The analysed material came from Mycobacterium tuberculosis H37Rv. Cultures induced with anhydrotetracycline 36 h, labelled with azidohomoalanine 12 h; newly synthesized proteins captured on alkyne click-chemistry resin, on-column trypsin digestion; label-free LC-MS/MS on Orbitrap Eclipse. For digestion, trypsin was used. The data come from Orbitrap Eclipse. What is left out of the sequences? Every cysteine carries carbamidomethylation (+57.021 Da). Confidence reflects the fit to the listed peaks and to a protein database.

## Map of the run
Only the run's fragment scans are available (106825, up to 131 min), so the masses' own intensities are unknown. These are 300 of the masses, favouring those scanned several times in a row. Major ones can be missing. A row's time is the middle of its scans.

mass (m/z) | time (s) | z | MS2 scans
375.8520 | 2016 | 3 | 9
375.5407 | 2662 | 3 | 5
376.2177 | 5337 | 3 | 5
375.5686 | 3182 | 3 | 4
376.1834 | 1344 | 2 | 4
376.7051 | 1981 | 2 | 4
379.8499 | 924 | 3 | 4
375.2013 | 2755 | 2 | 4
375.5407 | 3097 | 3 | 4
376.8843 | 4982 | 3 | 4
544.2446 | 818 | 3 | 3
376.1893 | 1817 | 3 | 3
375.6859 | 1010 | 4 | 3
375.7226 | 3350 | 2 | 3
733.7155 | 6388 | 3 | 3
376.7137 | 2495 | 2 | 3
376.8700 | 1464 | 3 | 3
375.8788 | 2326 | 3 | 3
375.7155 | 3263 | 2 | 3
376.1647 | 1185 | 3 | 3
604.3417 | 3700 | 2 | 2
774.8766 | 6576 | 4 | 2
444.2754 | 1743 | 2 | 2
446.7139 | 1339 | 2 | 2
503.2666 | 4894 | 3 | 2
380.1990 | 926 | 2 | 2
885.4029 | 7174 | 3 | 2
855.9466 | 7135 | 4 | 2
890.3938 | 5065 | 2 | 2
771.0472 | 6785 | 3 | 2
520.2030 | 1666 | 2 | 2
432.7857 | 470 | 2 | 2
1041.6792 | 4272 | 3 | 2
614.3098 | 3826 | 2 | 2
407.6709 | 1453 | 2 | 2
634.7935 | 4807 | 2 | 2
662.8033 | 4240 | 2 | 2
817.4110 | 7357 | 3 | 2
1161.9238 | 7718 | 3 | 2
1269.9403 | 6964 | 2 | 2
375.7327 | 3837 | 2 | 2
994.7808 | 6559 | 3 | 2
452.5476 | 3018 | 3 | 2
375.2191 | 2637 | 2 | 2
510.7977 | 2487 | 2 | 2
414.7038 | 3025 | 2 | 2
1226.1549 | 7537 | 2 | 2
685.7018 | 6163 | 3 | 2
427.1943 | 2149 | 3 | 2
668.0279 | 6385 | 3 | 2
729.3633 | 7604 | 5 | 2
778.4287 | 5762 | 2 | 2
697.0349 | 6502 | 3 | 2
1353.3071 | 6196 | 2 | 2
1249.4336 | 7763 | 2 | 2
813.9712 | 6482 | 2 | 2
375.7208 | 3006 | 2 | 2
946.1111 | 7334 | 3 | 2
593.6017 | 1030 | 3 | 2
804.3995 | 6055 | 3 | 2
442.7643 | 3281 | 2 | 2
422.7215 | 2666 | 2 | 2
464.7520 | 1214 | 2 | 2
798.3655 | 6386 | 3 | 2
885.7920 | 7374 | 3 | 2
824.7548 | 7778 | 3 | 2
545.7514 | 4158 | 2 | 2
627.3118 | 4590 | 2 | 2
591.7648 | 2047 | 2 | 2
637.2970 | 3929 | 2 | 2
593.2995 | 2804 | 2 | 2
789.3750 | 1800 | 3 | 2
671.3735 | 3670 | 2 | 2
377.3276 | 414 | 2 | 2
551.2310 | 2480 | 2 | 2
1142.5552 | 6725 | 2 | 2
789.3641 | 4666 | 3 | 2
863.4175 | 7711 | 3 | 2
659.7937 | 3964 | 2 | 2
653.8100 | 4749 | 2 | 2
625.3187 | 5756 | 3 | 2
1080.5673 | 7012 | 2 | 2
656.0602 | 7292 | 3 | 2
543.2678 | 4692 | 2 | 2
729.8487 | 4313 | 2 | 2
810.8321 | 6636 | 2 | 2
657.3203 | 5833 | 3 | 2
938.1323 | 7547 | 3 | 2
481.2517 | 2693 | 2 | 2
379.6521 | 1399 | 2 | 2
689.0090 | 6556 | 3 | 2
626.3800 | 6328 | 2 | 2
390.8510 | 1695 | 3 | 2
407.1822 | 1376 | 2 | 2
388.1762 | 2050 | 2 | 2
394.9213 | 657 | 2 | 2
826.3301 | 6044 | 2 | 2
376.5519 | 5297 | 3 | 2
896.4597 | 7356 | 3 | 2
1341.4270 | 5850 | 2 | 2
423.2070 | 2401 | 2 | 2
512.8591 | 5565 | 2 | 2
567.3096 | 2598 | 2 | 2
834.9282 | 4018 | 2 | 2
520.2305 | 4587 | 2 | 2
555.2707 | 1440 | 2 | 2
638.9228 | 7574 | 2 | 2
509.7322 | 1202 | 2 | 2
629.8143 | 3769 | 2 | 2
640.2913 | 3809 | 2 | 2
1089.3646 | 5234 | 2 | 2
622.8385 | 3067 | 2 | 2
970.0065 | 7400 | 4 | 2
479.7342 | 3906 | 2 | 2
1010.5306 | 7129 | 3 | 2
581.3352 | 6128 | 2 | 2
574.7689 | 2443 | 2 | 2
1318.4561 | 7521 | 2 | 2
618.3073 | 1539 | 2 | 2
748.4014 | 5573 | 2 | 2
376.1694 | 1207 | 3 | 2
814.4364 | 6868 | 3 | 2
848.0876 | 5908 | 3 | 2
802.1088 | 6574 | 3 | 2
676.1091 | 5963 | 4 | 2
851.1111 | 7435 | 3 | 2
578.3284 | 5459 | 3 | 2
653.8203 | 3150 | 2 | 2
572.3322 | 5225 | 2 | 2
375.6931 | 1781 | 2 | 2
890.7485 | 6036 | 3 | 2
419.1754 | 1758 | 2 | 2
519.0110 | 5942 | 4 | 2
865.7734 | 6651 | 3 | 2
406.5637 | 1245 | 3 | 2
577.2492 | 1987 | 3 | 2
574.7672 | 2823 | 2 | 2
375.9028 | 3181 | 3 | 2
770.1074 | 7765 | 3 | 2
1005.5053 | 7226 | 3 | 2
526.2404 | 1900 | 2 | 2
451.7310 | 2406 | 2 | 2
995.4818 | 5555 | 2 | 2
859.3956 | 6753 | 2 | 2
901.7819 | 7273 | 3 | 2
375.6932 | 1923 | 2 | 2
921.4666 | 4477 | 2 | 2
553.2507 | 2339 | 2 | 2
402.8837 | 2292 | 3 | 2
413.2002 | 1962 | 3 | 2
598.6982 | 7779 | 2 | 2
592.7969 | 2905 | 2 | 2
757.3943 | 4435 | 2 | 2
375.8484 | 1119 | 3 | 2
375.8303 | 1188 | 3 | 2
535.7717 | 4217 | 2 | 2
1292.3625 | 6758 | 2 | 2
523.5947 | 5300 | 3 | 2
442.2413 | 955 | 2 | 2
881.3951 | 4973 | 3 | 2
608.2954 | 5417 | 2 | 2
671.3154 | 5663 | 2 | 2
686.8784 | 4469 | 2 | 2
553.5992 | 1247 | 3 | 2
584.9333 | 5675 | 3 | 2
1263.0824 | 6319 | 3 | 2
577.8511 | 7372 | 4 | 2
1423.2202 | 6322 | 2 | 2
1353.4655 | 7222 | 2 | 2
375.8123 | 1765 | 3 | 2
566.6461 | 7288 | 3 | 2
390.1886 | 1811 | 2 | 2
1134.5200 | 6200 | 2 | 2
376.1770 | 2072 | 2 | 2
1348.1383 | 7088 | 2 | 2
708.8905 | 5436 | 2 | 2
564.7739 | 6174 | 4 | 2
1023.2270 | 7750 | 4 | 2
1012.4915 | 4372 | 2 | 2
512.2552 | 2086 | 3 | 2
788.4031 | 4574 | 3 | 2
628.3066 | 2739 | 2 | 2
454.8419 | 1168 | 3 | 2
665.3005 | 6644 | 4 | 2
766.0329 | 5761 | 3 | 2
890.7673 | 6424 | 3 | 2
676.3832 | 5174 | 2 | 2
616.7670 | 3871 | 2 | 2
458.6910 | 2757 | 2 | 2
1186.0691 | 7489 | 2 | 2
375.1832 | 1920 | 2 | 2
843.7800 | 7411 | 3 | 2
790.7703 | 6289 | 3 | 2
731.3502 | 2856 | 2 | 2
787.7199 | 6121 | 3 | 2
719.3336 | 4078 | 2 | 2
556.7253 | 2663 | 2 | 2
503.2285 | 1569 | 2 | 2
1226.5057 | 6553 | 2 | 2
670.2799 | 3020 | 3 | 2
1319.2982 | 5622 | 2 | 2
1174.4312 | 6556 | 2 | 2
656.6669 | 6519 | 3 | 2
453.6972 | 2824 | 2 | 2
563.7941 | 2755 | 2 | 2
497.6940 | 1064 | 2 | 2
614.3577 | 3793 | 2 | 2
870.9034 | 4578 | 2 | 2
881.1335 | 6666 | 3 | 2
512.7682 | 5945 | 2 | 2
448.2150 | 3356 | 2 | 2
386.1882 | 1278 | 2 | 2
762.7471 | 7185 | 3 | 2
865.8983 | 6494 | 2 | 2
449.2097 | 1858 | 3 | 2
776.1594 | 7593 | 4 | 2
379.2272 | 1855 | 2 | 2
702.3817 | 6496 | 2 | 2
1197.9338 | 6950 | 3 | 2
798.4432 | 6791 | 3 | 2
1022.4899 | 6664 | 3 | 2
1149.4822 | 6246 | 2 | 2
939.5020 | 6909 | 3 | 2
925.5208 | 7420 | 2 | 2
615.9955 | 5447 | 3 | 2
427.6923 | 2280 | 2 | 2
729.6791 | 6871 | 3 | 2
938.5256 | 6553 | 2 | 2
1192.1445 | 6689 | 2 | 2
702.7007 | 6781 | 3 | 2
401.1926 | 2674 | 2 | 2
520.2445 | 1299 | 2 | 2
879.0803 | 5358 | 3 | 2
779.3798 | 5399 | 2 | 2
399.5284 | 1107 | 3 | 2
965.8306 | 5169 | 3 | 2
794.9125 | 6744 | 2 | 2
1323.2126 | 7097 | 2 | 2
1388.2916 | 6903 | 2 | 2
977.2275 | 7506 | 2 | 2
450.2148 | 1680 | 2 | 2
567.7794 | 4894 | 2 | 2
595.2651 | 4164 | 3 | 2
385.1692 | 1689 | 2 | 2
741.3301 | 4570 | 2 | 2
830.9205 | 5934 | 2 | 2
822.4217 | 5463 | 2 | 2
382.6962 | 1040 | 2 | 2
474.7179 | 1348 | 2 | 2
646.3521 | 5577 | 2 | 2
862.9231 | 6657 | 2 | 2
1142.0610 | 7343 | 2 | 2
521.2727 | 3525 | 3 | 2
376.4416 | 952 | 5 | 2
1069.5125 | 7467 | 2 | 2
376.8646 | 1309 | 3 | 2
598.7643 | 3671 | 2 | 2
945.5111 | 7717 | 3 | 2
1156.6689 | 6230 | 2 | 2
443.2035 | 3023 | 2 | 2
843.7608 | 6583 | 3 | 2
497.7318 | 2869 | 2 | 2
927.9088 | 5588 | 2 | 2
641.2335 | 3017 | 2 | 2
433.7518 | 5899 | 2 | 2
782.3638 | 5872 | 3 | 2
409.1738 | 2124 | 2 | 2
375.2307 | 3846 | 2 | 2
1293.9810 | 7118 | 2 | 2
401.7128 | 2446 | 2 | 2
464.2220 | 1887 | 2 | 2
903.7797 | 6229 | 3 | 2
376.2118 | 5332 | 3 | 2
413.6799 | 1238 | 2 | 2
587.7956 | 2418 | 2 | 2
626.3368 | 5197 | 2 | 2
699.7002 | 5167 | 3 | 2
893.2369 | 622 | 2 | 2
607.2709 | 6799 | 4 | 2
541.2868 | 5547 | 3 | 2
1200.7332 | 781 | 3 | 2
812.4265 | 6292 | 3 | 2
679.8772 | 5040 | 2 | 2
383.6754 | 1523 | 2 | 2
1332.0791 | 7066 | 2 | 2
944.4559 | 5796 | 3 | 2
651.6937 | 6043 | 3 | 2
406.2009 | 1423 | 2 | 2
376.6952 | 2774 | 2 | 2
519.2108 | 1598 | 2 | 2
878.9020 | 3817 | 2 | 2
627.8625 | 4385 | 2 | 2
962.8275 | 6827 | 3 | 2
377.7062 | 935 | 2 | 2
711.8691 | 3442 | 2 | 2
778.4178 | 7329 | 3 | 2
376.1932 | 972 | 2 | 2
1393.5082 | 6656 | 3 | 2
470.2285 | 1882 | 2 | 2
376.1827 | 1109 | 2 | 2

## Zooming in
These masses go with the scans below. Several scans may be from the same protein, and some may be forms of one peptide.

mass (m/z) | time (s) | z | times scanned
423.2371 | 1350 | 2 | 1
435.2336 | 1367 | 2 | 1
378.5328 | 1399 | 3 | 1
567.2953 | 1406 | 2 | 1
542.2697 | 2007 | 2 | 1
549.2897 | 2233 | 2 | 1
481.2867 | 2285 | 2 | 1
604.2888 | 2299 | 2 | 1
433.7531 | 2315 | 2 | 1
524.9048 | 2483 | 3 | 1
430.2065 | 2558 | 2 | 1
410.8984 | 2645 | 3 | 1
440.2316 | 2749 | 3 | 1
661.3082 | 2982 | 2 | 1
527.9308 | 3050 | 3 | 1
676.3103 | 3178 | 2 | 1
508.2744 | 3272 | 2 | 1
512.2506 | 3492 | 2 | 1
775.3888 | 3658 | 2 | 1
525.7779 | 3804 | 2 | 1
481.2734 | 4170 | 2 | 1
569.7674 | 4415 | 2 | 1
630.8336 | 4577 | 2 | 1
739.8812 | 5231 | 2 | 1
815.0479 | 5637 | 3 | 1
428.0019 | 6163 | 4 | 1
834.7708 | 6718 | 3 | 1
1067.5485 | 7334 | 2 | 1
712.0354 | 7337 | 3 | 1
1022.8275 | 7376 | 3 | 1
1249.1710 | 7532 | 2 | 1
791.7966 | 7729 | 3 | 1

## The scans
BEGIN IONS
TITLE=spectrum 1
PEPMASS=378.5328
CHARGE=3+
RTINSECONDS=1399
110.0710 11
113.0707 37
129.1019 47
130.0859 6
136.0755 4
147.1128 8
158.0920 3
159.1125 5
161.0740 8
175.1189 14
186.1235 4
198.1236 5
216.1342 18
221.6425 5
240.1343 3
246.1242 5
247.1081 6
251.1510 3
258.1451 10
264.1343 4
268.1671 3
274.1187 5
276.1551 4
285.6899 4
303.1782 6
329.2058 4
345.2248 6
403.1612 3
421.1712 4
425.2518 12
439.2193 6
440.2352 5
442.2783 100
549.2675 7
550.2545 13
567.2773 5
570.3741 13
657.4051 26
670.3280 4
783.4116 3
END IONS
Matched peaks:
y(1): 175.1189
y(3): 303.1782
y(4): 440.2352
y(6): 670.3280
y(7): 783.4116
y(1)-NH3: 158.0920
a(2): 186.1235
imm H: 110.0710
Assignment: NVHLTEHGAR 90%
Protein: Protein translocase subunit SecA 2 (secA2, P9WGP3)

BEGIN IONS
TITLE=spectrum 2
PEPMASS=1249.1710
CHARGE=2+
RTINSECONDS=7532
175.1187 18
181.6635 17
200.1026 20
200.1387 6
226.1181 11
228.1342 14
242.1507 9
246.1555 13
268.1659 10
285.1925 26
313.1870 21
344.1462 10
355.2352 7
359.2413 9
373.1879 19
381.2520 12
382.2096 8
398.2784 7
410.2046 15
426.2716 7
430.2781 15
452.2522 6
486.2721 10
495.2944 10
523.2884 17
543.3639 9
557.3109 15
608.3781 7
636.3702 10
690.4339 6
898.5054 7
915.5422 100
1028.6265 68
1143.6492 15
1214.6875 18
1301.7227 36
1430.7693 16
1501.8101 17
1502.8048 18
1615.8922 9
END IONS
Matched peaks:
y(1): 175.1187
y(2): 246.1555
y(3): 359.2413
y(4): 430.2781
y(5): 543.3639
y(6): 690.4339
y(8): 915.5422
y(9): 1028.6265
y(10): 1143.6492
y(11): 1214.6875
y(12): 1301.7227
y(13): 1430.7693
y(14): 1501.8101
b(3): 200.1026
b(4): 313.1870
b(5): 426.2716
y(8)-NH3: 898.5054
b(6)-NH3: 523.2884
b(7)-NH3: 636.3702
a(4): 285.1925
a(5): 398.2784
int LN-CO: 200.1387
int PQ: 226.1181
int LN: 228.1342
int AGL: 242.1507
int LDD: 344.1462
int AGLL: 355.2352
int PQF: 373.1879
int IPQF: 486.2721
int PQFLA: 557.3109
y(14) isotope: 1502.8048
Assignment: AAGLLNLDDLAESADIPQFLAIAR 99%
Protein: Protein translocase subunit SecA 2 (secA2, P9WGP3)

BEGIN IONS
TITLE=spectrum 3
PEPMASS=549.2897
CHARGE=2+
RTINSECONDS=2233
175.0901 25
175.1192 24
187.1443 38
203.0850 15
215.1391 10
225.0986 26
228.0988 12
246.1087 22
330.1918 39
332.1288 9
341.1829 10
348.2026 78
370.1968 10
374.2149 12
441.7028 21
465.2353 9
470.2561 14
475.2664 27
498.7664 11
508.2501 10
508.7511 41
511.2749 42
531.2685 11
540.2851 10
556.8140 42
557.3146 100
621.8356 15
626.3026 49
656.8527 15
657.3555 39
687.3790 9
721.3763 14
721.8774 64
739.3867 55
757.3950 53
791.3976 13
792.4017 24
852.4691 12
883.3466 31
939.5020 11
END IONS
Matched peaks:
y(1): 175.1192
y(3): 374.2149
y(4): 511.2749
y(5): 626.3026
y(6): 739.3867
y(6)²⁺: 370.1968
y(7): 852.4691
y(8): 939.5020
y(8)²⁺: 470.2561
y(9)²⁺: 498.7664
b(3): 246.1087
y(6)-H2O: 721.3763
b(3)-H2O: 228.0988
b(4)-H2O: 341.1829
prec-H2O²⁺: 540.2851
Assignment: TGSLLDHAQR 99%
Protein: Protein translocase subunit SecA 2 (secA2, P9WGP3)

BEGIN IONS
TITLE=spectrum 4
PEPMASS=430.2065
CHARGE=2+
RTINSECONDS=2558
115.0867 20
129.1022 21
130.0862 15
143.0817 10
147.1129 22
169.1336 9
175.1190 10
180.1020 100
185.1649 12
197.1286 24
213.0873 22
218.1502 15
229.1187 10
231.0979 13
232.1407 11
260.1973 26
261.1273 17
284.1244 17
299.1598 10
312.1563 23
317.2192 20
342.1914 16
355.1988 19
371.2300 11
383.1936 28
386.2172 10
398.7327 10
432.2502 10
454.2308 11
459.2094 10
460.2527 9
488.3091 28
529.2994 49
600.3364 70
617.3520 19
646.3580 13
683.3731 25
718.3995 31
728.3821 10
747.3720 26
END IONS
Matched peaks:
y(1): 175.1190
y(2): 232.1407
y(4): 460.2527
y(5)²⁺: 299.1598
Assignment: DFHIDGR 90%
Protein: Probable N-acetyltransferase Rv2775 (Rv2775, O33317)
Another precursor seems to contribute: LM(ox)APDVAK, 2+, precursor 430.73. Ions: y(1) 147.1129, y(2) 218.1502, b(2) 261.1273, y(3) 317.2192, y(5) 529.2994, y(6) 600.3364, y(7) 747.3720

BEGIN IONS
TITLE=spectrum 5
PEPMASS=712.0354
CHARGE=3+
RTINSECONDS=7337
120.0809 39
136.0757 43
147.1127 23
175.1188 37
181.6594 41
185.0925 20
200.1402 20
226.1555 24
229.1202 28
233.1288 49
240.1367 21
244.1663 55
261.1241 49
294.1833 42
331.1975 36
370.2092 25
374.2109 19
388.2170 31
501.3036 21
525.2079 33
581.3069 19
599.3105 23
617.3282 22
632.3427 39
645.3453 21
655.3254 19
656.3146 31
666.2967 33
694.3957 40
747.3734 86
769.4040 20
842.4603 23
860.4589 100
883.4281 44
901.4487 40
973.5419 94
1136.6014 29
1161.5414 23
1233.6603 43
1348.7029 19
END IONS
Matched peaks:
y(1): 147.1127
y(2): 244.1663
y(3): 331.1975
y(4): 388.2170
y(5): 501.3036
y(6): 632.3427
y(7): 747.3734
y(8): 860.4589
y(9): 973.5419
y(10): 1136.6014
y(11): 1233.6603
y(11)²⁺: 617.3282
y(12): 1348.7029
b(8): 901.4487
b(10): 1161.5414
y(2)-H2O: 226.1555
y(4)-H2O: 370.2092
y(8)-H2O: 842.4603
b(6)-H2O: 655.3254
b(6)-NH3: 656.3146
b(8)-H2O: 883.4281
int SP: 185.0925
int LD: 229.1202
int PY-CO: 233.1288
int PY: 261.1241
int PYL: 374.2109
imm Y: 136.0757
Assignment: QSWTGILDPYLLDMIGSPK 99%
Protein: Probable N-acetyltransferase Rv2775 (Rv2775, O33317)

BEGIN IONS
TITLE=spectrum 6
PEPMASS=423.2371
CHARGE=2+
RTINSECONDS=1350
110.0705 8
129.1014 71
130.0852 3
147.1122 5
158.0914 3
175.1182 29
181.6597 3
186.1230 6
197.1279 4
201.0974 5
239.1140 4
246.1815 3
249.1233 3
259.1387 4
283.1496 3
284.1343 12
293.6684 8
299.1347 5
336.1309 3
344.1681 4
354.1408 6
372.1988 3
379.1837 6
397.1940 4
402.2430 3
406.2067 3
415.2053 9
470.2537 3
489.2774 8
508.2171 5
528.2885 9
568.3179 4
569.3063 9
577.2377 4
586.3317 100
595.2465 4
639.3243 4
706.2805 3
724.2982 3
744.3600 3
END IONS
Matched peaks:
y(1): 175.1182
y(3): 402.2430
y(4): 489.2774
y(5): 586.3317
y(5)²⁺: 293.6684
y(1)-NH3: 158.0914
y(5)-H2O: 568.3179
y(5)-NH3: 569.3063
int PSN: 299.1347
Assignment: MKPSNIR 95%
Protein: Probable N-acetyltransferase Rv2775 (Rv2775, O33317)

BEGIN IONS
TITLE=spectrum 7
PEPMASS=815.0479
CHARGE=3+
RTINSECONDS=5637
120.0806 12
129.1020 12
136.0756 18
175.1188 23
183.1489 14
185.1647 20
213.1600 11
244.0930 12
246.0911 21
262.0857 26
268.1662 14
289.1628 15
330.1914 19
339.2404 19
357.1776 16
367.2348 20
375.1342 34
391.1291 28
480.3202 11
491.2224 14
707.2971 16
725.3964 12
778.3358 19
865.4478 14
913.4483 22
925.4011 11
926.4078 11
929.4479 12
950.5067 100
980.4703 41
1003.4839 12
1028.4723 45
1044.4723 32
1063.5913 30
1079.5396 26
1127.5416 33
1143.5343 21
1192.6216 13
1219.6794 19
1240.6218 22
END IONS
Matched peaks:
y(1): 175.1188
y(2): 289.1628
y(4): 491.2224
y(6): 707.2971
y(7): 778.3358
y(8): 925.4011
b(2): 213.1600
a(2): 185.1647
imm F: 120.0806
imm Y: 136.0756
y(8) isotope: 926.4078
Assignment: LVAELVGDKDADEYFATDSDNR 90%
Protein: Protein translocase subunit SecA 2 (secA2, P9WGP3)
Another precursor seems to contribute: M(ox)NELVDTTEMYLR, 2+, precursor 815.88. Ions: b(2) 262.0857, b(3) 391.1291, y(7) 913.4483, y(8) 1028.4723, y(9) 1127.5416, y(10) 1240.6218

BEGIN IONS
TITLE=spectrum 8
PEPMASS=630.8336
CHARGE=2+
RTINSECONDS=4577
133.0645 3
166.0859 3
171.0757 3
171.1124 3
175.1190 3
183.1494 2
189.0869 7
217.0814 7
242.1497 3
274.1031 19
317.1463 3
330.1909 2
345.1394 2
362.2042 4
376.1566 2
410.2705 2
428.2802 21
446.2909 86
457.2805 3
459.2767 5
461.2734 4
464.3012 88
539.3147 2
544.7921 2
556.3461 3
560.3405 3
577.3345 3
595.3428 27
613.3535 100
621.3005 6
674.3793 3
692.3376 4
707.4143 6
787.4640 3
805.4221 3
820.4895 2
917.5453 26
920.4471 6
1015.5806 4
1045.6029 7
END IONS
Matched peaks:
y(1): 175.1190
y(5): 621.3005
y(6): 692.3376
y(7): 805.4221
y(8): 920.4471
b(2): 171.1124
b(3): 242.1497
Assignment: LGAVDLAPYEGR 90%
Protein: Possible penicillin-binding protein (Rv1730c, P71988)
Another precursor seems to contribute: SEGAPLFVVSQK, 2+, precursor 631.34. Ions: b(2) 217.0814, b(3) 274.1031, b(4) 345.1394, y(3) 362.2042, y(4) 461.2734, y(5) 560.3405, y(7) 820.4895, y(8) 917.5453, y(10) 1045.6029

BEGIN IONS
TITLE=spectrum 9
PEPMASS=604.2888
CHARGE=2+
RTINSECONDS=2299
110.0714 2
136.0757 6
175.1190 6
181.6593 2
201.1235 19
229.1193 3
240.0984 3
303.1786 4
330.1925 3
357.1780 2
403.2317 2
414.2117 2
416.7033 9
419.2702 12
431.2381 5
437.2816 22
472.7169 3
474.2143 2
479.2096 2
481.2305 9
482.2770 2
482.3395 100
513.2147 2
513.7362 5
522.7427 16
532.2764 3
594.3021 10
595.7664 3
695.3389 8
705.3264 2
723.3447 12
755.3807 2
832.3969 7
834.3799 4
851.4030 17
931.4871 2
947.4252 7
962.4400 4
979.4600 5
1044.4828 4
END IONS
Matched peaks:
y(1): 175.1190
y(2): 303.1786
y(3): 431.2381
y(4): 594.3021
y(5): 723.3447
y(6): 851.4030
y(7): 979.4600
b(2): 229.1193
b(3): 357.1780
y(3)-NH3: 414.2117
y(6)-NH3: 834.3799
y(7)-NH3: 962.4400
y(7)-H2O²⁺: 481.2305
a(2): 201.1235
imm Y: 136.0757
Assignment: DLQQEYQQR 99%
Protein: Probable integral membrane cytochrome D ubiquinol oxidase (Subunit I) CydA (Cytochrome BD-I oxidase subunit I) (cydA, L7N662)
Another precursor seems to contribute: YPDHYEVER, 2+, precursor 604.27. Ions: y(3) 403.2317, b(4) 513.2147, y(4) 532.2764, y(5) 695.3389, y(6) 832.3969, y(7) 947.4252, y(8) 1044.4828

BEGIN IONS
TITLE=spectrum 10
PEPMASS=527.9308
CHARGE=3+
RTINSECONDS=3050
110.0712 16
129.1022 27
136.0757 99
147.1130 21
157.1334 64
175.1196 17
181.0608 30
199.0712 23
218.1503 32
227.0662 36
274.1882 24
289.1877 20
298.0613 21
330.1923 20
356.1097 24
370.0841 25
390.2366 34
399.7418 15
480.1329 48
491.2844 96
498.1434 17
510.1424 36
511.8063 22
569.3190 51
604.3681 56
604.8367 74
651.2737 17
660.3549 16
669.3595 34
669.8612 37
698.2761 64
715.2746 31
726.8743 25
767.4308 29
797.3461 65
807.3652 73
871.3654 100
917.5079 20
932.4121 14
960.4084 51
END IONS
Matched peaks:
y(1): 147.1130
y(2): 218.1503
y(3): 289.1877
y(4): 390.2366
y(5): 491.2844
y(6): 604.3681
y(7): 767.4308
y(9)²⁺: 511.8063
y(10)²⁺: 569.3190
y(11)²⁺: 604.8367
y(12)²⁺: 669.3595
y(13)²⁺: 726.8743
y(1)-H2O: 129.1022
y(12)-H2O²⁺: 660.3549
b(2)-H2O: 227.0662
b(3)-H2O: 356.1097
b(6)-H2O: 698.2761
b(7)-H2O: 797.3461
b(8)-H2O: 960.4084
imm Y: 136.0757
y(12)²⁺ isotope: 669.8612
Assignment: EDEADRVYITTAAK 99%
Protein: Protein translocase subunit SecA 2 (secA2, P9WGP3)

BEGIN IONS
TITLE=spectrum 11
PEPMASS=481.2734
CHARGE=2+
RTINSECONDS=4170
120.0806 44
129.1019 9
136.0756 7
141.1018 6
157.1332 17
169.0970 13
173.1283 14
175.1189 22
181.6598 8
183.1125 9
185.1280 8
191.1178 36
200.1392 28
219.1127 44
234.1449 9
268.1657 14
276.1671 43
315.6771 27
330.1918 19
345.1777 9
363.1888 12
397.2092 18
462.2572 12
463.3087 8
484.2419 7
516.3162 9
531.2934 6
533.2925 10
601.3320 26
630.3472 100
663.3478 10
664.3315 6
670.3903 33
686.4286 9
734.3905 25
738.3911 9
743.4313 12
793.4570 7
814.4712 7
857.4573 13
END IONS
Matched peaks:
y(2): 234.1449
y(3): 363.1888
y(4): 462.2572
y(5): 533.2925
y(6): 630.3472
y(6)²⁺: 315.6771
y(7): 743.4313
y(8): 814.4712
b(2): 219.1127
y(1)-H2O: 129.1019
y(3)-H2O: 345.1777
a(2): 191.1178
int PA-CO: 141.1018
int AI-CO: 157.1332
int PA: 169.0970
int AI: 185.1280
int PAV: 268.1657
int PAVE: 397.2092
int PAVES: 484.2419
imm F: 120.0806
Assignment: FAIPAVESK 99%
Protein: Probable oxidoreductase (Rv1257c, Q11061)

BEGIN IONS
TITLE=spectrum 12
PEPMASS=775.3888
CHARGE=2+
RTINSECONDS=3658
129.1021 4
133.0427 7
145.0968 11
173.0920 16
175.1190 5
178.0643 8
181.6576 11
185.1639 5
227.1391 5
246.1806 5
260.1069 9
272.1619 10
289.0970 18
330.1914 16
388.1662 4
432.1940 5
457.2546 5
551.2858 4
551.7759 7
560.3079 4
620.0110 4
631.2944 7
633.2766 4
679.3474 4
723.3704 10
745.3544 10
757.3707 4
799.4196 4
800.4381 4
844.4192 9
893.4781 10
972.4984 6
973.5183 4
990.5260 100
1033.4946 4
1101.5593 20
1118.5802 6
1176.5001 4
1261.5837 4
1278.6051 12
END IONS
Matched peaks:
y(2): 246.1806
y(5): 560.3079
y(6): 723.3704
y(8): 893.4781
y(9): 990.5260
y(10): 1118.5802
y(11): 1278.6051
b(2): 173.0920
b(3): 272.1619
b(4): 432.1940
y(1)-H2O: 129.1021
y(9)-H2O: 972.4984
y(9)-NH3: 973.5183
y(10)-NH3: 1101.5593
y(10)-NH3²⁺: 551.2858
y(11)-NH3: 1261.5837
y(11)-NH3²⁺: 631.2944
a(2): 145.0968
int VC: 260.1069
int CQ: 289.0970
int VCQ: 388.1662
imm C(cam): 133.0427
Assignment: TAVCQPGLYNAEVK 99%
Protein: Probable oxidoreductase (Rv1257c, Q11061)

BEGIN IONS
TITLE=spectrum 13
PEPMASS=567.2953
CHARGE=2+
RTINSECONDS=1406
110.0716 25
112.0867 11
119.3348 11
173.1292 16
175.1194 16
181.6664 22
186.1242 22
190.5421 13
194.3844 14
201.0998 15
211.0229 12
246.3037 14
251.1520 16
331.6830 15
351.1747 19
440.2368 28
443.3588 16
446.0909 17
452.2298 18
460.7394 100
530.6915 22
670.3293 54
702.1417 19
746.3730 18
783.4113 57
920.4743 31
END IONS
The same neutral mass as scan 1, at another charge and at about the same time. Recurring here: that scan's y(1), y(4), y(6) and y(7).
Matched peaks:
y(1): 175.1194
y(4): 440.2368
y(6): 670.3293
y(7): 783.4113
y(8): 920.4743
y(8)²⁺: 460.7394
b(3): 351.1747
y(8)-NH3²⁺: 452.2298
a(2): 186.1242
int HL: 251.1520
imm H: 110.0716
imm R-NH3: 112.0867
Assignment: NVHLTEHGAR 99%
Protein: Protein translocase subunit SecA 2 (secA2, P9WGP3)

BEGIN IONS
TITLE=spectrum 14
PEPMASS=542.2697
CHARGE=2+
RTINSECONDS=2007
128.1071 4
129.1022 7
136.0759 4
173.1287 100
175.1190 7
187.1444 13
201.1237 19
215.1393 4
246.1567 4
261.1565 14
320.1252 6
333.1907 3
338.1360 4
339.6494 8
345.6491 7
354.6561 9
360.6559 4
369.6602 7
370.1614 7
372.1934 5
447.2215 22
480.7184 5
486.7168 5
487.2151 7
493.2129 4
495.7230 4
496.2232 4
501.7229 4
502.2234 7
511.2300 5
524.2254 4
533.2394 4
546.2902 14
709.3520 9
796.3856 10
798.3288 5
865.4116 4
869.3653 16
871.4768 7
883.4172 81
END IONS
Matched peaks:
y(2): 261.1565
y(4): 447.2215
y(5): 546.2902
y(6): 709.3520
y(7): 796.3856
y(8): 883.4172
b(2): 201.1237
y(1)-H2O: 129.1022
y(8)-H2O: 865.4116
a(2): 173.1287
int SSY-H2O: 320.1252
int SSY: 338.1360
imm Y: 136.0759
Assignment: TVSSYVGENK 99%
Protein: Probable succinyl-CoA:3-ketoacid coenzyme A transferase subunit A (scoA, P9WPW5)

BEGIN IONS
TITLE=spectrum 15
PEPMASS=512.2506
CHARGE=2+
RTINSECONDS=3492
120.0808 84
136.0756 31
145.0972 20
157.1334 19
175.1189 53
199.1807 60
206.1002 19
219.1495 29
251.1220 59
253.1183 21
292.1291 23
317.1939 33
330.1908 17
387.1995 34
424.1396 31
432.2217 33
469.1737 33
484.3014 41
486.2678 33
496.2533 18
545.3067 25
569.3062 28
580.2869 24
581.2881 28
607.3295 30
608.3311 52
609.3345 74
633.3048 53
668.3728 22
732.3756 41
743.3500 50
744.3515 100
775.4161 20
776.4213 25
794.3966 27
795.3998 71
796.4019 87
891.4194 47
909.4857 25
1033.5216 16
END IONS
Matched peaks:
y(1): 175.1189
y(3): 387.1995
y(4): 486.2678
y(5): 633.3048
y(6): 732.3756
b(3): 292.1291
y(5)-CH4SO: 569.3062
y(6)-CH4SO: 668.3728
imm F: 120.0808
Assignment: SGFVM(ox)VPDR 99%
Protein: Possible penicillin-binding protein (Rv1730c, P71988)

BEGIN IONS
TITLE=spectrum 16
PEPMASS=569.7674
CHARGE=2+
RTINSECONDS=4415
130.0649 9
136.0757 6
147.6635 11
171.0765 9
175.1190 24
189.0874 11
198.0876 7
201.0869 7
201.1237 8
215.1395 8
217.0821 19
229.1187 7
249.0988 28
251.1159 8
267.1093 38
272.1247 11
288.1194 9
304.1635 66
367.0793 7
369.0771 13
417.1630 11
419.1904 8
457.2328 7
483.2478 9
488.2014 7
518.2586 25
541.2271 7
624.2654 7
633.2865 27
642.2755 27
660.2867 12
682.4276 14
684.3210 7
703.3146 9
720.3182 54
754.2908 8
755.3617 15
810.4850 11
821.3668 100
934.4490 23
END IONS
Matched peaks:
y(1): 175.1190
y(5): 703.3146
y(7)²⁺: 457.2328
b(4)-NH3: 419.1904
a(2): 198.0876
Assignment: (pyro)-QNPLDEFHR 90%
Protein: Protein translocase subunit SecA 2 (secA2, P9WGP3)
Another precursor seems to contribute: TDAEAATLITSDVDER, 3+, precursor 569.61. Ions: b(2) 217.0821, b(3) 288.1194, y(2) 304.1635, b(4) 417.1630, b(5) 488.2014, y(4) 518.2586, y(5) 633.2865, b(7) 660.2867, y(6) 720.3182, y(7) 821.3668, y(8) 934.4490

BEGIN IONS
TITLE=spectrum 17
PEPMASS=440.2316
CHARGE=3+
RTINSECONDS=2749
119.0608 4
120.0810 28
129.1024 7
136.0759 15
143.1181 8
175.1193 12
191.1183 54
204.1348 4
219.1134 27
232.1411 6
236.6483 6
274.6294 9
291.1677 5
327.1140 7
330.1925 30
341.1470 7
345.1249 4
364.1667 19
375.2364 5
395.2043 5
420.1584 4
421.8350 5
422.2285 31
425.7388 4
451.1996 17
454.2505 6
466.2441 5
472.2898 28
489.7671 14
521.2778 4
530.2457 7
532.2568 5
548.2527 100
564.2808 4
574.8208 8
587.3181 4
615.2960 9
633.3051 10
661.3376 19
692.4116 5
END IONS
Matched peaks:
y(1): 175.1193
y(3): 375.2364
y(4): 472.2898
y(4)²⁺: 236.6483
y(5): 587.3181
b(4): 532.2568
b(5): 633.3051
b(5)-H2O: 615.2960
b(10)-NH3²⁺: 564.2808
Assignment: M(ox)RDITVDPVTR 99%
Protein: Probable oxidoreductase (Rv1257c, Q11061)

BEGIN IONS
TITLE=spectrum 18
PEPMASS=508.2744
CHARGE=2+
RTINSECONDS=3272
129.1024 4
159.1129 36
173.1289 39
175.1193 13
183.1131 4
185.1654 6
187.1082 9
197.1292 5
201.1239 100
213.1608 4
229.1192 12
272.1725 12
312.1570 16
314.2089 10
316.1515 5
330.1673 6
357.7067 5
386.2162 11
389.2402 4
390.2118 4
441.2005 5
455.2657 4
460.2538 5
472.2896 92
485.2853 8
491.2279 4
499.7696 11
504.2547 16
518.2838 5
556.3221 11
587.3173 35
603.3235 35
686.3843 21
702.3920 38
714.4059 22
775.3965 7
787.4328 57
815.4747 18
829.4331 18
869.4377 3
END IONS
Against scan 17, the neutral mass is about 303.14 Da lighter. Recurring here: that scan's y(1), y(4) and y(5). Shifted by that mass: that scan's b(4) to 229.1192 (b(2) here), b(5) to 330.1673 (b(3) here).
Matched peaks:
y(1): 175.1193
y(4): 472.2896
y(5): 587.3173
y(6): 686.3843
y(7): 787.4328
b(2): 229.1192
b(3): 330.1673
y(4)-NH3: 455.2657
b(3)-H2O: 312.1570
a(2): 201.1239
int PV: 197.1292
int ITV: 314.2089
int TVD: 316.1515
Assignment: DITVDPVTR 99%
Protein: Probable oxidoreductase (Rv1257c, Q11061)

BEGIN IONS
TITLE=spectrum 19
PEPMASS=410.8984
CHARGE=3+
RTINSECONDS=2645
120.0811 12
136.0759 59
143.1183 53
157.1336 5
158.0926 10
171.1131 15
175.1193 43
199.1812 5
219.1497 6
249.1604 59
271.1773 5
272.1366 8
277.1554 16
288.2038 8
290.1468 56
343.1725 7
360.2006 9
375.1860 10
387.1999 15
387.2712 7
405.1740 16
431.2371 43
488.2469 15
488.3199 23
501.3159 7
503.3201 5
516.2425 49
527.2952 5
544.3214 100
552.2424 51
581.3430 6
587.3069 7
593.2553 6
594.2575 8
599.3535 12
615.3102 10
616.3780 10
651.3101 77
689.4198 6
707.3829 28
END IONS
Matched peaks:
y(1): 175.1193
y(2): 288.2038
y(3): 387.2712
y(4): 488.3199
y(5): 616.3780
b(3): 387.1999
b(4): 516.2425
b(5): 615.3102
y(1)-NH3: 158.0926
y(2)-NH3: 271.1773
y(5)-NH3: 599.3535
a(4): 488.2469
Assignment: RTEEVQTVLR 99%
Protein: Probable oxidoreductase (Rv1257c, Q11061)

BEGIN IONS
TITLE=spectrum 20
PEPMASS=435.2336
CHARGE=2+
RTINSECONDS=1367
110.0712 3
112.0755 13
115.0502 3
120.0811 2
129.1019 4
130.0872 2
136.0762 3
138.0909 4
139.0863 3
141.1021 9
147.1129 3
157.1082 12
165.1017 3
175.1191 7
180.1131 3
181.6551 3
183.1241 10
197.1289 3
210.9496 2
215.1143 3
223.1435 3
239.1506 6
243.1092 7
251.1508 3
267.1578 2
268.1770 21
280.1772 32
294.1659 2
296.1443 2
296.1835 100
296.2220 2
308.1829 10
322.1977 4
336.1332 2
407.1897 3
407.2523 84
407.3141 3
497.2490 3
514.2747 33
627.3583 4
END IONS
Matched peaks:
y(1): 175.1191
y(4): 514.2747
y(5): 627.3583
b(2): 115.0502
b(3): 243.1092
y(1)-H2O: 157.1082
y(4)-NH3: 497.2490
a(3): 215.1143
Assignment: GGQIPNQR 90%
Protein: Probable integral membrane cytochrome D ubiquinol oxidase (Subunit I) CydA (Cytochrome BD-I oxidase subunit I) (cydA, L7N662)

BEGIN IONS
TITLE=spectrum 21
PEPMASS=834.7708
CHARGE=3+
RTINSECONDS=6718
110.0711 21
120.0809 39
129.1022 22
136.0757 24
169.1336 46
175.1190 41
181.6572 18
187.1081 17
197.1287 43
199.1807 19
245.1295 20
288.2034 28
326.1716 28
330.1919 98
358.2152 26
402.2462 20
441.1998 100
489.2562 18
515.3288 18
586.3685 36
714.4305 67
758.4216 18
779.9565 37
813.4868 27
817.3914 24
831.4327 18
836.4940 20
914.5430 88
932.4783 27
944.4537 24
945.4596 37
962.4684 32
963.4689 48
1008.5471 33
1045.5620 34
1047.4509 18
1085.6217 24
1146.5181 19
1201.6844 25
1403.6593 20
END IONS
Matched peaks:
y(1): 175.1190
y(3): 402.2462
y(4): 515.3288
y(5): 586.3685
y(6): 714.4305
y(8): 914.5430
b(10): 1047.4509
b(11): 1146.5181
Assignment: EGIETTETGEVLDTITVQALINR 90%
Protein: Protein translocase subunit SecA 2 (secA2, P9WGP3)

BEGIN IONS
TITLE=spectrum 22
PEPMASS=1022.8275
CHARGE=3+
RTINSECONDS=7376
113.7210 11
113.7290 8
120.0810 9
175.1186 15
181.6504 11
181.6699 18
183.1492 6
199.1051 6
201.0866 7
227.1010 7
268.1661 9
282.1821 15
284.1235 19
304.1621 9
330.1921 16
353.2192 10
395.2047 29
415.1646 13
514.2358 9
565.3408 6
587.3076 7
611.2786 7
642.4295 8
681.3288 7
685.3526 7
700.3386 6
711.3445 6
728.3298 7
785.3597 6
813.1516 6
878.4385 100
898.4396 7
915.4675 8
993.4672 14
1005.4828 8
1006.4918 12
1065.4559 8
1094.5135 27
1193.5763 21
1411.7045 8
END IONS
Matched peaks:
y(1): 175.1186
y(3): 395.2047
y(5): 611.2786
y(8): 878.4385
y(9): 993.4672
y(10): 1094.5135
y(11): 1193.5763
b(9): 915.4675
b(7)-NH3: 728.3298
b(8)-NH3: 785.3597
b(9)-NH3: 898.4396
int AE: 201.0866
int PE: 227.1010
int PAV: 268.1661
int PEG: 284.1235
int PEGM: 415.1646
int PEGMV: 514.2358
Assignment: MNTDVLAGLMAELPEGMVVTDPAVTDGYR with an M+1 precursor 90%
Protein: Probable oxidoreductase (Rv1257c, Q11061)

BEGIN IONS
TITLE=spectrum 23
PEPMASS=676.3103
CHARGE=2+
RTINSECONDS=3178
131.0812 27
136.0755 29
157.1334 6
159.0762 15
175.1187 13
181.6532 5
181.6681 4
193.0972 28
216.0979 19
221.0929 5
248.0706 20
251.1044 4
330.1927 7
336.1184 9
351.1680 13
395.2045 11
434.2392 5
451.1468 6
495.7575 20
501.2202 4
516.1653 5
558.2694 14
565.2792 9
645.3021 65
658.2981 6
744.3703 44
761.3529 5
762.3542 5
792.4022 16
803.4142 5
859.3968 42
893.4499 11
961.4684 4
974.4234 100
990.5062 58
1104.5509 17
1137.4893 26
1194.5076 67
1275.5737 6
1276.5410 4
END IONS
Matched peaks:
y(1): 175.1187
y(4): 434.2392
y(5): 565.2792
y(8): 792.4022
y(9): 893.4499
y(10): 990.5062
y(10)²⁺: 495.7575
y(11): 1104.5509
b(2): 248.0706
Assignment: SCNPTGGLMSTAR 99%
Protein: Possible penicillin-binding protein (Rv1730c, P71988)
Another precursor seems to contribute: SAGYDDVSYGYR, 2+, precursor 676.79. Ions: b(2) 159.0762, b(3) 216.0979, y(3) 395.2045, y(4) 558.2694, y(5) 645.3021, y(6) 744.3703, y(7) 859.3968, y(8) 974.4234, y(9) 1137.4893, y(10) 1194.5076

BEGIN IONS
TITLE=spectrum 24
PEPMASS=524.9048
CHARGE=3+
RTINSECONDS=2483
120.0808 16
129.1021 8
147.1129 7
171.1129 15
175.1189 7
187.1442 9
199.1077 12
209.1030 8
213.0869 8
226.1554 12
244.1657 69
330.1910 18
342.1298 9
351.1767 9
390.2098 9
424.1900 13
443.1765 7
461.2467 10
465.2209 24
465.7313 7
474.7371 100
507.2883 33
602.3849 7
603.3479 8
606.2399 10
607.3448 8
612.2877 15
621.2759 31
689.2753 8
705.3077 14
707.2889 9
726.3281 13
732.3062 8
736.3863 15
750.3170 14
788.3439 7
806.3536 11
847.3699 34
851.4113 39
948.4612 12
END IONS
Matched peaks:
y(1): 175.1189
y(4): 390.2098
y(5): 461.2467
y(6): 621.2759
y(7): 750.3170
y(8): 847.3699
y(8)²⁺: 424.1900
b(2): 209.1030
b(4): 351.1767
b(5): 465.2209
b(6): 612.2877
b(7): 726.3281
y(7)-H2O: 732.3062
b(8)-NH3: 806.3536
imm F: 120.0808
Assignment: HAAANFNPECASAGR 99%
Protein: Probable succinyl-CoA:3-ketoacid coenzyme A transferase subunit A (scoA, P9WPW5)

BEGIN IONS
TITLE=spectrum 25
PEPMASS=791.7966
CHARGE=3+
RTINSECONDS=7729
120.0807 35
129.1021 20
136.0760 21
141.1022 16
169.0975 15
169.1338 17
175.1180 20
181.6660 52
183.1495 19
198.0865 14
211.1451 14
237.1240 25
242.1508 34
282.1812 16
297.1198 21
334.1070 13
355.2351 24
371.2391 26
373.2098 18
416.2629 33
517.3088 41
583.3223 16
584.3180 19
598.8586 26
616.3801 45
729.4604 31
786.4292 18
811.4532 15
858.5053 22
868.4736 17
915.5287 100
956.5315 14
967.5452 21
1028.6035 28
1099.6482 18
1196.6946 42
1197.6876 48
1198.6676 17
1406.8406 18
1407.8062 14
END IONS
Matched peaks:
y(1): 175.1180
y(4): 416.2629
y(5): 517.3088
y(6): 616.3801
y(7): 729.4604
y(8): 858.5053
y(9): 915.5287
y(10): 1028.6035
y(11): 1099.6482
y(12): 1196.6946
y(12)²⁺: 598.8586
y(14): 1406.8406
b(3): 242.1508
b(4): 355.2351
b(8): 811.4532
b(9): 868.4736
b(10): 967.5452
int PA-CO: 141.1022
int PA: 169.0975
int PL-CO: 183.1495
int PL: 211.1451
int LPA: 282.1812
y(12) isotope: 1197.6876
Assignment: GALLLEDVGVPLPALGELVTGIAR 99%
Protein: Probable oxidoreductase (Rv1257c, Q11061)

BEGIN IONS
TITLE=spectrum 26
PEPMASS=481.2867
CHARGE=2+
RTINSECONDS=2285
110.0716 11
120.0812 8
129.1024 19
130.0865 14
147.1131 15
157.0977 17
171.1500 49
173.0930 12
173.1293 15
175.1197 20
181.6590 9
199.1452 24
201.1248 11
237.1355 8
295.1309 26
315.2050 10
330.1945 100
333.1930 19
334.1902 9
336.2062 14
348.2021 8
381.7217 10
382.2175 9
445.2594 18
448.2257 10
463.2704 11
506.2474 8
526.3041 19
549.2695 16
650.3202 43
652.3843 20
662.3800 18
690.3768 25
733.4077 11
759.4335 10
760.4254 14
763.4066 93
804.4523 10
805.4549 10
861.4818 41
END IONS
Matched peaks:
y(1): 147.1131
y(3): 315.2050
y(5): 526.3041
y(7)²⁺: 381.7217
y(8): 861.4818
b(2): 199.1452
b(3): 336.2062
y(1)-H2O: 129.1024
y(1)-NH3: 130.0865
y(2)-NH3: 201.1248
a(2): 171.1500
int HVP: 334.1902
imm H: 110.0716
Assignment: VVHVPNPAK with an M+1 precursor 99%
Protein: Probable succinyl-CoA:3-ketoacid coenzyme A transferase subunit A (scoA, P9WPW5)

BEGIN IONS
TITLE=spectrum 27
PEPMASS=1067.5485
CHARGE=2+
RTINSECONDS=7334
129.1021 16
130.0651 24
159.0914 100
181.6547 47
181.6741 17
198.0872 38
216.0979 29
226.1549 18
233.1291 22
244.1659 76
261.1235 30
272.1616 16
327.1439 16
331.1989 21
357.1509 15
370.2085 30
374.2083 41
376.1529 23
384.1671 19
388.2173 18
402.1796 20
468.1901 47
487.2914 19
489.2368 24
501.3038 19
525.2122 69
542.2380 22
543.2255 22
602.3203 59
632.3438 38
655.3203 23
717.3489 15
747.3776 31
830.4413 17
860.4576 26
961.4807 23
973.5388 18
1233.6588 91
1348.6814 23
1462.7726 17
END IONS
Same neutral mass as scan 5, in a different charge state and at about the same time. The peaks in common include that scan's y(4), y(5), y(6), y(7), y(8), y(9), y(11) and y(12).
Matched peaks:
y(2): 244.1659
y(3): 331.1989
y(4): 388.2173
y(5): 501.3038
y(6): 632.3438
y(7): 747.3776
y(8): 860.4576
y(9): 973.5388
y(11): 1233.6588
y(12): 1348.6814
b(2): 216.0979
b(3): 402.1796
y(1)-H2O: 129.1021
y(2)-H2O: 226.1549
y(4)-H2O: 370.2085
b(2)-H2O: 198.0872
b(3)-H2O: 384.1671
b(5)-H2O: 542.2380
b(5)-NH3: 543.2255
b(6)-H2O: 655.3203
int PY-CO: 233.1291
int PY: 261.1235
int TGI: 272.1616
int PYL: 374.2083
int DPY: 376.1529
int PYLL: 487.2914
int LDPY: 489.2368
int PYLLD: 602.3203
imm W: 159.0914
Assignment: QSWTGILDPYLLDMIGSPK 99%
Protein: Probable N-acetyltransferase Rv2775 (Rv2775, O33317)

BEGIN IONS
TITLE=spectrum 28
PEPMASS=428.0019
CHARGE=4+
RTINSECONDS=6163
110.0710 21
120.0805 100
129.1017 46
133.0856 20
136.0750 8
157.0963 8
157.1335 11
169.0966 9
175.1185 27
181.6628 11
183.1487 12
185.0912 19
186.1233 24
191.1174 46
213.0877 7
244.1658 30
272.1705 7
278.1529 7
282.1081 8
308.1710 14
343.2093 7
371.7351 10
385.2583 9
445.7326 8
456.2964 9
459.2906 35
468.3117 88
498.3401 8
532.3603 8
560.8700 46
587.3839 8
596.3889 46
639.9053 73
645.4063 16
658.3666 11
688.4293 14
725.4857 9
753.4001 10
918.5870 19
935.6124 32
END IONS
Matched peaks:
y(1): 175.1185
y(2): 272.1705
y(6): 725.4857
y(8): 935.6124
y(8)²⁺: 468.3117
y(9)²⁺: 532.3603
y(10)²⁺: 560.8700
y(11)²⁺: 596.3889
y(12)²⁺: 639.9053
y(13)²⁺: 688.4293
y(13)³⁺: 459.2906
y(8)-NH3: 918.5870
a(2): 191.1174
int PS-CO: 157.0963
int PS: 185.0912
int GK: 186.1233
int DP: 213.0877
imm F: 120.0805
Assignment: AFDPSAGKPLAIIRPR 99%
Protein: Probable oxidoreductase (Rv1257c, Q11061)

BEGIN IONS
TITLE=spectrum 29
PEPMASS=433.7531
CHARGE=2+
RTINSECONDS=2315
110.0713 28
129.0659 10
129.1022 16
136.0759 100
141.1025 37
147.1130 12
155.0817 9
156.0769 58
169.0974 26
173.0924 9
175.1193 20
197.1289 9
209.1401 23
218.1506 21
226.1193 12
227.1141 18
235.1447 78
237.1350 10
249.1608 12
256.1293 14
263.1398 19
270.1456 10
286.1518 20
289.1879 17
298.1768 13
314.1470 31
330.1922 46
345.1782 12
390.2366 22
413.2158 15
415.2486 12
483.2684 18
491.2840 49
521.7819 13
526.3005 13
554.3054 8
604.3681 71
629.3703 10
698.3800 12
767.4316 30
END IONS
Relative to scan 10, this peptide measures about 715.28 Da lighter. Shared peaks include that scan's y(1), y(2), y(3), y(4), y(5), y(6) and y(7).
Matched peaks:
y(1): 147.1130
y(2): 218.1506
y(3): 289.1879
y(4): 390.2366
y(5): 491.2840
y(6): 604.3681
y(7): 767.4316
b(2): 263.1398
y(1)-H2O: 129.1022
a(2): 235.1447
int TA-H2O: 155.0817
int TA: 173.0924
int TTAA: 345.1782
imm Y: 136.0759
Assignment: VYITTAAK 99%
Protein: Protein translocase subunit SecA 2 (secA2, P9WGP3)

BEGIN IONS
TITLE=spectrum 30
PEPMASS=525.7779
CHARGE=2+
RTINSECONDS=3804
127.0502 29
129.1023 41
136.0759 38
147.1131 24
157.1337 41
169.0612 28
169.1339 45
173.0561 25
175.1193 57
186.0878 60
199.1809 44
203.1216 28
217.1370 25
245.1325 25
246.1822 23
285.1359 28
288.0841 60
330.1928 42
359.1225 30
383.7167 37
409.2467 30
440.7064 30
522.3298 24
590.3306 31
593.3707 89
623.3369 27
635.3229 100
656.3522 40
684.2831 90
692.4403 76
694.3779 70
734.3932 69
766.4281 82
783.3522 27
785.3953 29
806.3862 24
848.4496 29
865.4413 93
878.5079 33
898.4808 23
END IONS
Matched peaks:
y(1): 147.1131
y(2): 246.1822
y(3): 409.2467
y(4): 522.3298
y(5): 593.3707
y(6): 692.4403
y(8): 878.5079
b(2): 173.0561
b(3): 288.0841
b(4): 359.1225
y(1)-H2O: 129.1023
imm Y: 136.0759
Assignment: GDDAVALYVK 99%
Protein: Possible penicillin-binding protein (Rv1730c, P71988)

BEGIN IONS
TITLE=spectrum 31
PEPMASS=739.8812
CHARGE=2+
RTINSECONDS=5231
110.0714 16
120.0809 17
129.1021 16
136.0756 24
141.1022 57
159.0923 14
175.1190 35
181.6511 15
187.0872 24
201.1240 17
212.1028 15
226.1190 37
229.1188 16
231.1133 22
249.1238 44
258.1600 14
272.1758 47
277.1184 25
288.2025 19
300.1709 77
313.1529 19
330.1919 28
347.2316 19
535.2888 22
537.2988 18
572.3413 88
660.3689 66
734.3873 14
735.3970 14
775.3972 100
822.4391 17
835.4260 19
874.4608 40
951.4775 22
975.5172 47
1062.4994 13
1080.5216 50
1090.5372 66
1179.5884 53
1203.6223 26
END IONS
Matched peaks:
y(3): 347.2316
y(5): 572.3413
y(6): 735.3970
y(7): 822.4391
y(8): 951.4775
y(9): 1080.5216
y(10): 1179.5884
b(2): 300.1709
y(1)-H2O: 129.1021
a(2): 272.1758
int PQS: 313.1529
imm Y: 136.0756
imm W: 159.0923
Assignment: LWVEESYPQSLK 99%
Protein: Probable N-acetyltransferase Rv2775 (Rv2775, O33317)
Another precursor seems to contribute: EFLDTVDGSVIER, 2+, precursor 740.37. Ions: y(1) 175.1190, b(2) 277.1184, y(6) 660.3689, y(7) 775.3972, y(8) 874.4608, y(9) 975.5172, y(10) 1090.5372, y(11) 1203.6223

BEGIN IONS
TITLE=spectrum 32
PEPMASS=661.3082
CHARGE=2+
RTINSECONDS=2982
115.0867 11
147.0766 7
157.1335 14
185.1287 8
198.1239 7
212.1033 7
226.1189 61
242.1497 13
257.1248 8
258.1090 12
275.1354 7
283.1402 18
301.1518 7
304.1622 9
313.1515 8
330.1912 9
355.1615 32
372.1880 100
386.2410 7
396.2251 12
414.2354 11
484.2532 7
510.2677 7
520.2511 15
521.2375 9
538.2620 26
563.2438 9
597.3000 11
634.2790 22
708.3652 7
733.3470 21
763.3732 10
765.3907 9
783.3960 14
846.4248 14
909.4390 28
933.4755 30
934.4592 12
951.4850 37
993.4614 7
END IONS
Matched peaks:
y(2): 304.1622
y(5): 563.2438
y(6): 634.2790
y(7): 733.3470
y(8): 846.4248
y(9): 993.4614
b(3): 258.1090
Assignment: DAAAM(ox)LVAGSDER 90%
Protein: Probable oxidoreductase (Rv1257c, Q11061)
Another precursor seems to contribute: ALGATPNTGPAPQGA, 2+, precursor 661.84. Ions: y(2) 147.0766, b(2) 185.1287, b(3) 242.1497, y(3) 275.1354, y(4) 372.1880, b(5) 414.2354, y(7) 597.3000, b(9) 783.3960, y(10) 909.4390, b(11) 951.4850

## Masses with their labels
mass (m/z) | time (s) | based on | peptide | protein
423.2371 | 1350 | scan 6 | MKPSNIR | Rv2775
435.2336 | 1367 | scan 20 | GGQIPNQR | cydA
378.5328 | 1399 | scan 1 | NVHLTEHGAR | secA2
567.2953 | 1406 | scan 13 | NVHLTEHGAR | secA2
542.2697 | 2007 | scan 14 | TVSSYVGENK | scoA
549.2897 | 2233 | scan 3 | TGSLLDHAQR | secA2
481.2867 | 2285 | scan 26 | VVHVPNPAK with an M+1 precursor | scoA
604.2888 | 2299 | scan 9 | DLQQEYQQR | cydA
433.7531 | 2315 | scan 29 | VYITTAAK | secA2
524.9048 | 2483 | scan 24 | HAAANFNPECASAGR | scoA
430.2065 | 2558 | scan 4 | DFHIDGR | Rv2775
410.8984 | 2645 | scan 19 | RTEEVQTVLR | Probable oxidoreductase (Q11061)
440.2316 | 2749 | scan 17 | M(ox)RDITVDPVTR | Probable oxidoreductase (Q11061)
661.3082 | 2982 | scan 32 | DAAAM(ox)LVAGSDER | Probable oxidoreductase (Q11061)
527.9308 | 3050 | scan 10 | EDEADRVYITTAAK | secA2
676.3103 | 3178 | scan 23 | SCNPTGGLMSTAR | Possible penicillin-binding protein (P71988)
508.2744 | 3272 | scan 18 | DITVDPVTR | Probable oxidoreductase (Q11061)
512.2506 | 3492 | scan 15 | SGFVM(ox)VPDR | Possible penicillin-binding protein (P71988)
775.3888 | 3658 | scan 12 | TAVCQPGLYNAEVK | Probable oxidoreductase (Q11061)
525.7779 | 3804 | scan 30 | GDDAVALYVK | Possible penicillin-binding protein (P71988)
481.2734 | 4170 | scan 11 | FAIPAVESK | Probable oxidoreductase (Q11061)
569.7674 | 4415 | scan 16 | (pyro)-QNPLDEFHR | secA2
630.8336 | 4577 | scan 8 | LGAVDLAPYEGR | Possible penicillin-binding protein (P71988)
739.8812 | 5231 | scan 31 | LWVEESYPQSLK | Rv2775
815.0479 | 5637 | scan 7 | LVAELVGDKDADEYFATDSDNR | secA2
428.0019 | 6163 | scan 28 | AFDPSAGKPLAIIRPR | Probable oxidoreductase (Q11061)
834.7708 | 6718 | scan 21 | EGIETTETGEVLDTITVQALINR | secA2
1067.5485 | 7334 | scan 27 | QSWTGILDPYLLDMIGSPK | Rv2775
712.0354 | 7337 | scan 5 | QSWTGILDPYLLDMIGSPK | Rv2775
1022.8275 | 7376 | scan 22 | MNTDVLAGLMAELPEGMVVTDPAVTDGYR with an M+1 precursor | Probable oxidoreductase (Q11061)
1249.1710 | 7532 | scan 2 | AAGLLNLDDLAESADIPQFLAIAR | secA2
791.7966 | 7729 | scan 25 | GALLLEDVGVPLPALGELVTGIAR | Probable oxidoreductase (Q11061)

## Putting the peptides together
- Scans 1, 2, 3, 7, 10, 13, 16, 21 and 29: 8 peptides of Protein translocase subunit SecA 2 (secA2, P9WGP3). These scans cover residues 86-109, 278-309, 384-406, 444-457, 620-629 and 731-739 of its 808 residues.
- Scans 4, 5, 6, 27 and 31: 4 peptides of Probable N-acetyltransferase Rv2775 (Rv2775, O33317). These scans cover residues 1-7, 29-59 and 142-148 of its 174 residues.
- Scans 8, 15, 23 and 30: 4 peptides of Possible penicillin-binding protein (Rv1730c, P71988). These scans cover residues 178-187, 276-288, 362-370 and 413-424 of its 517 residues.
- Scans 9 and 20: 2 peptides of Probable integral membrane cytochrome D ubiquinol oxidase (Subunit I) CydA (Cytochrome BD-I oxidase subunit I) (cydA, L7N662). These scans cover residues 316-324 and 364-371 of its 485 residues.
- Scans 11, 12, 17, 18, 19, 22, 25, 28 and 32: 9 peptides of Probable oxidoreductase (Rv1257c, Q11061). These scans cover residues 1-29, 33-58, 94-118, 270-282 and 323-355 of its 455 residues.
- Scans 14, 24 and 26: 3 peptides of Probable succinyl-CoA:3-ketoacid coenzyme A transferase subunit A (scoA, P9WPW5). These scans cover residues 73-82, 187-201 and 231-239 of its 248 residues.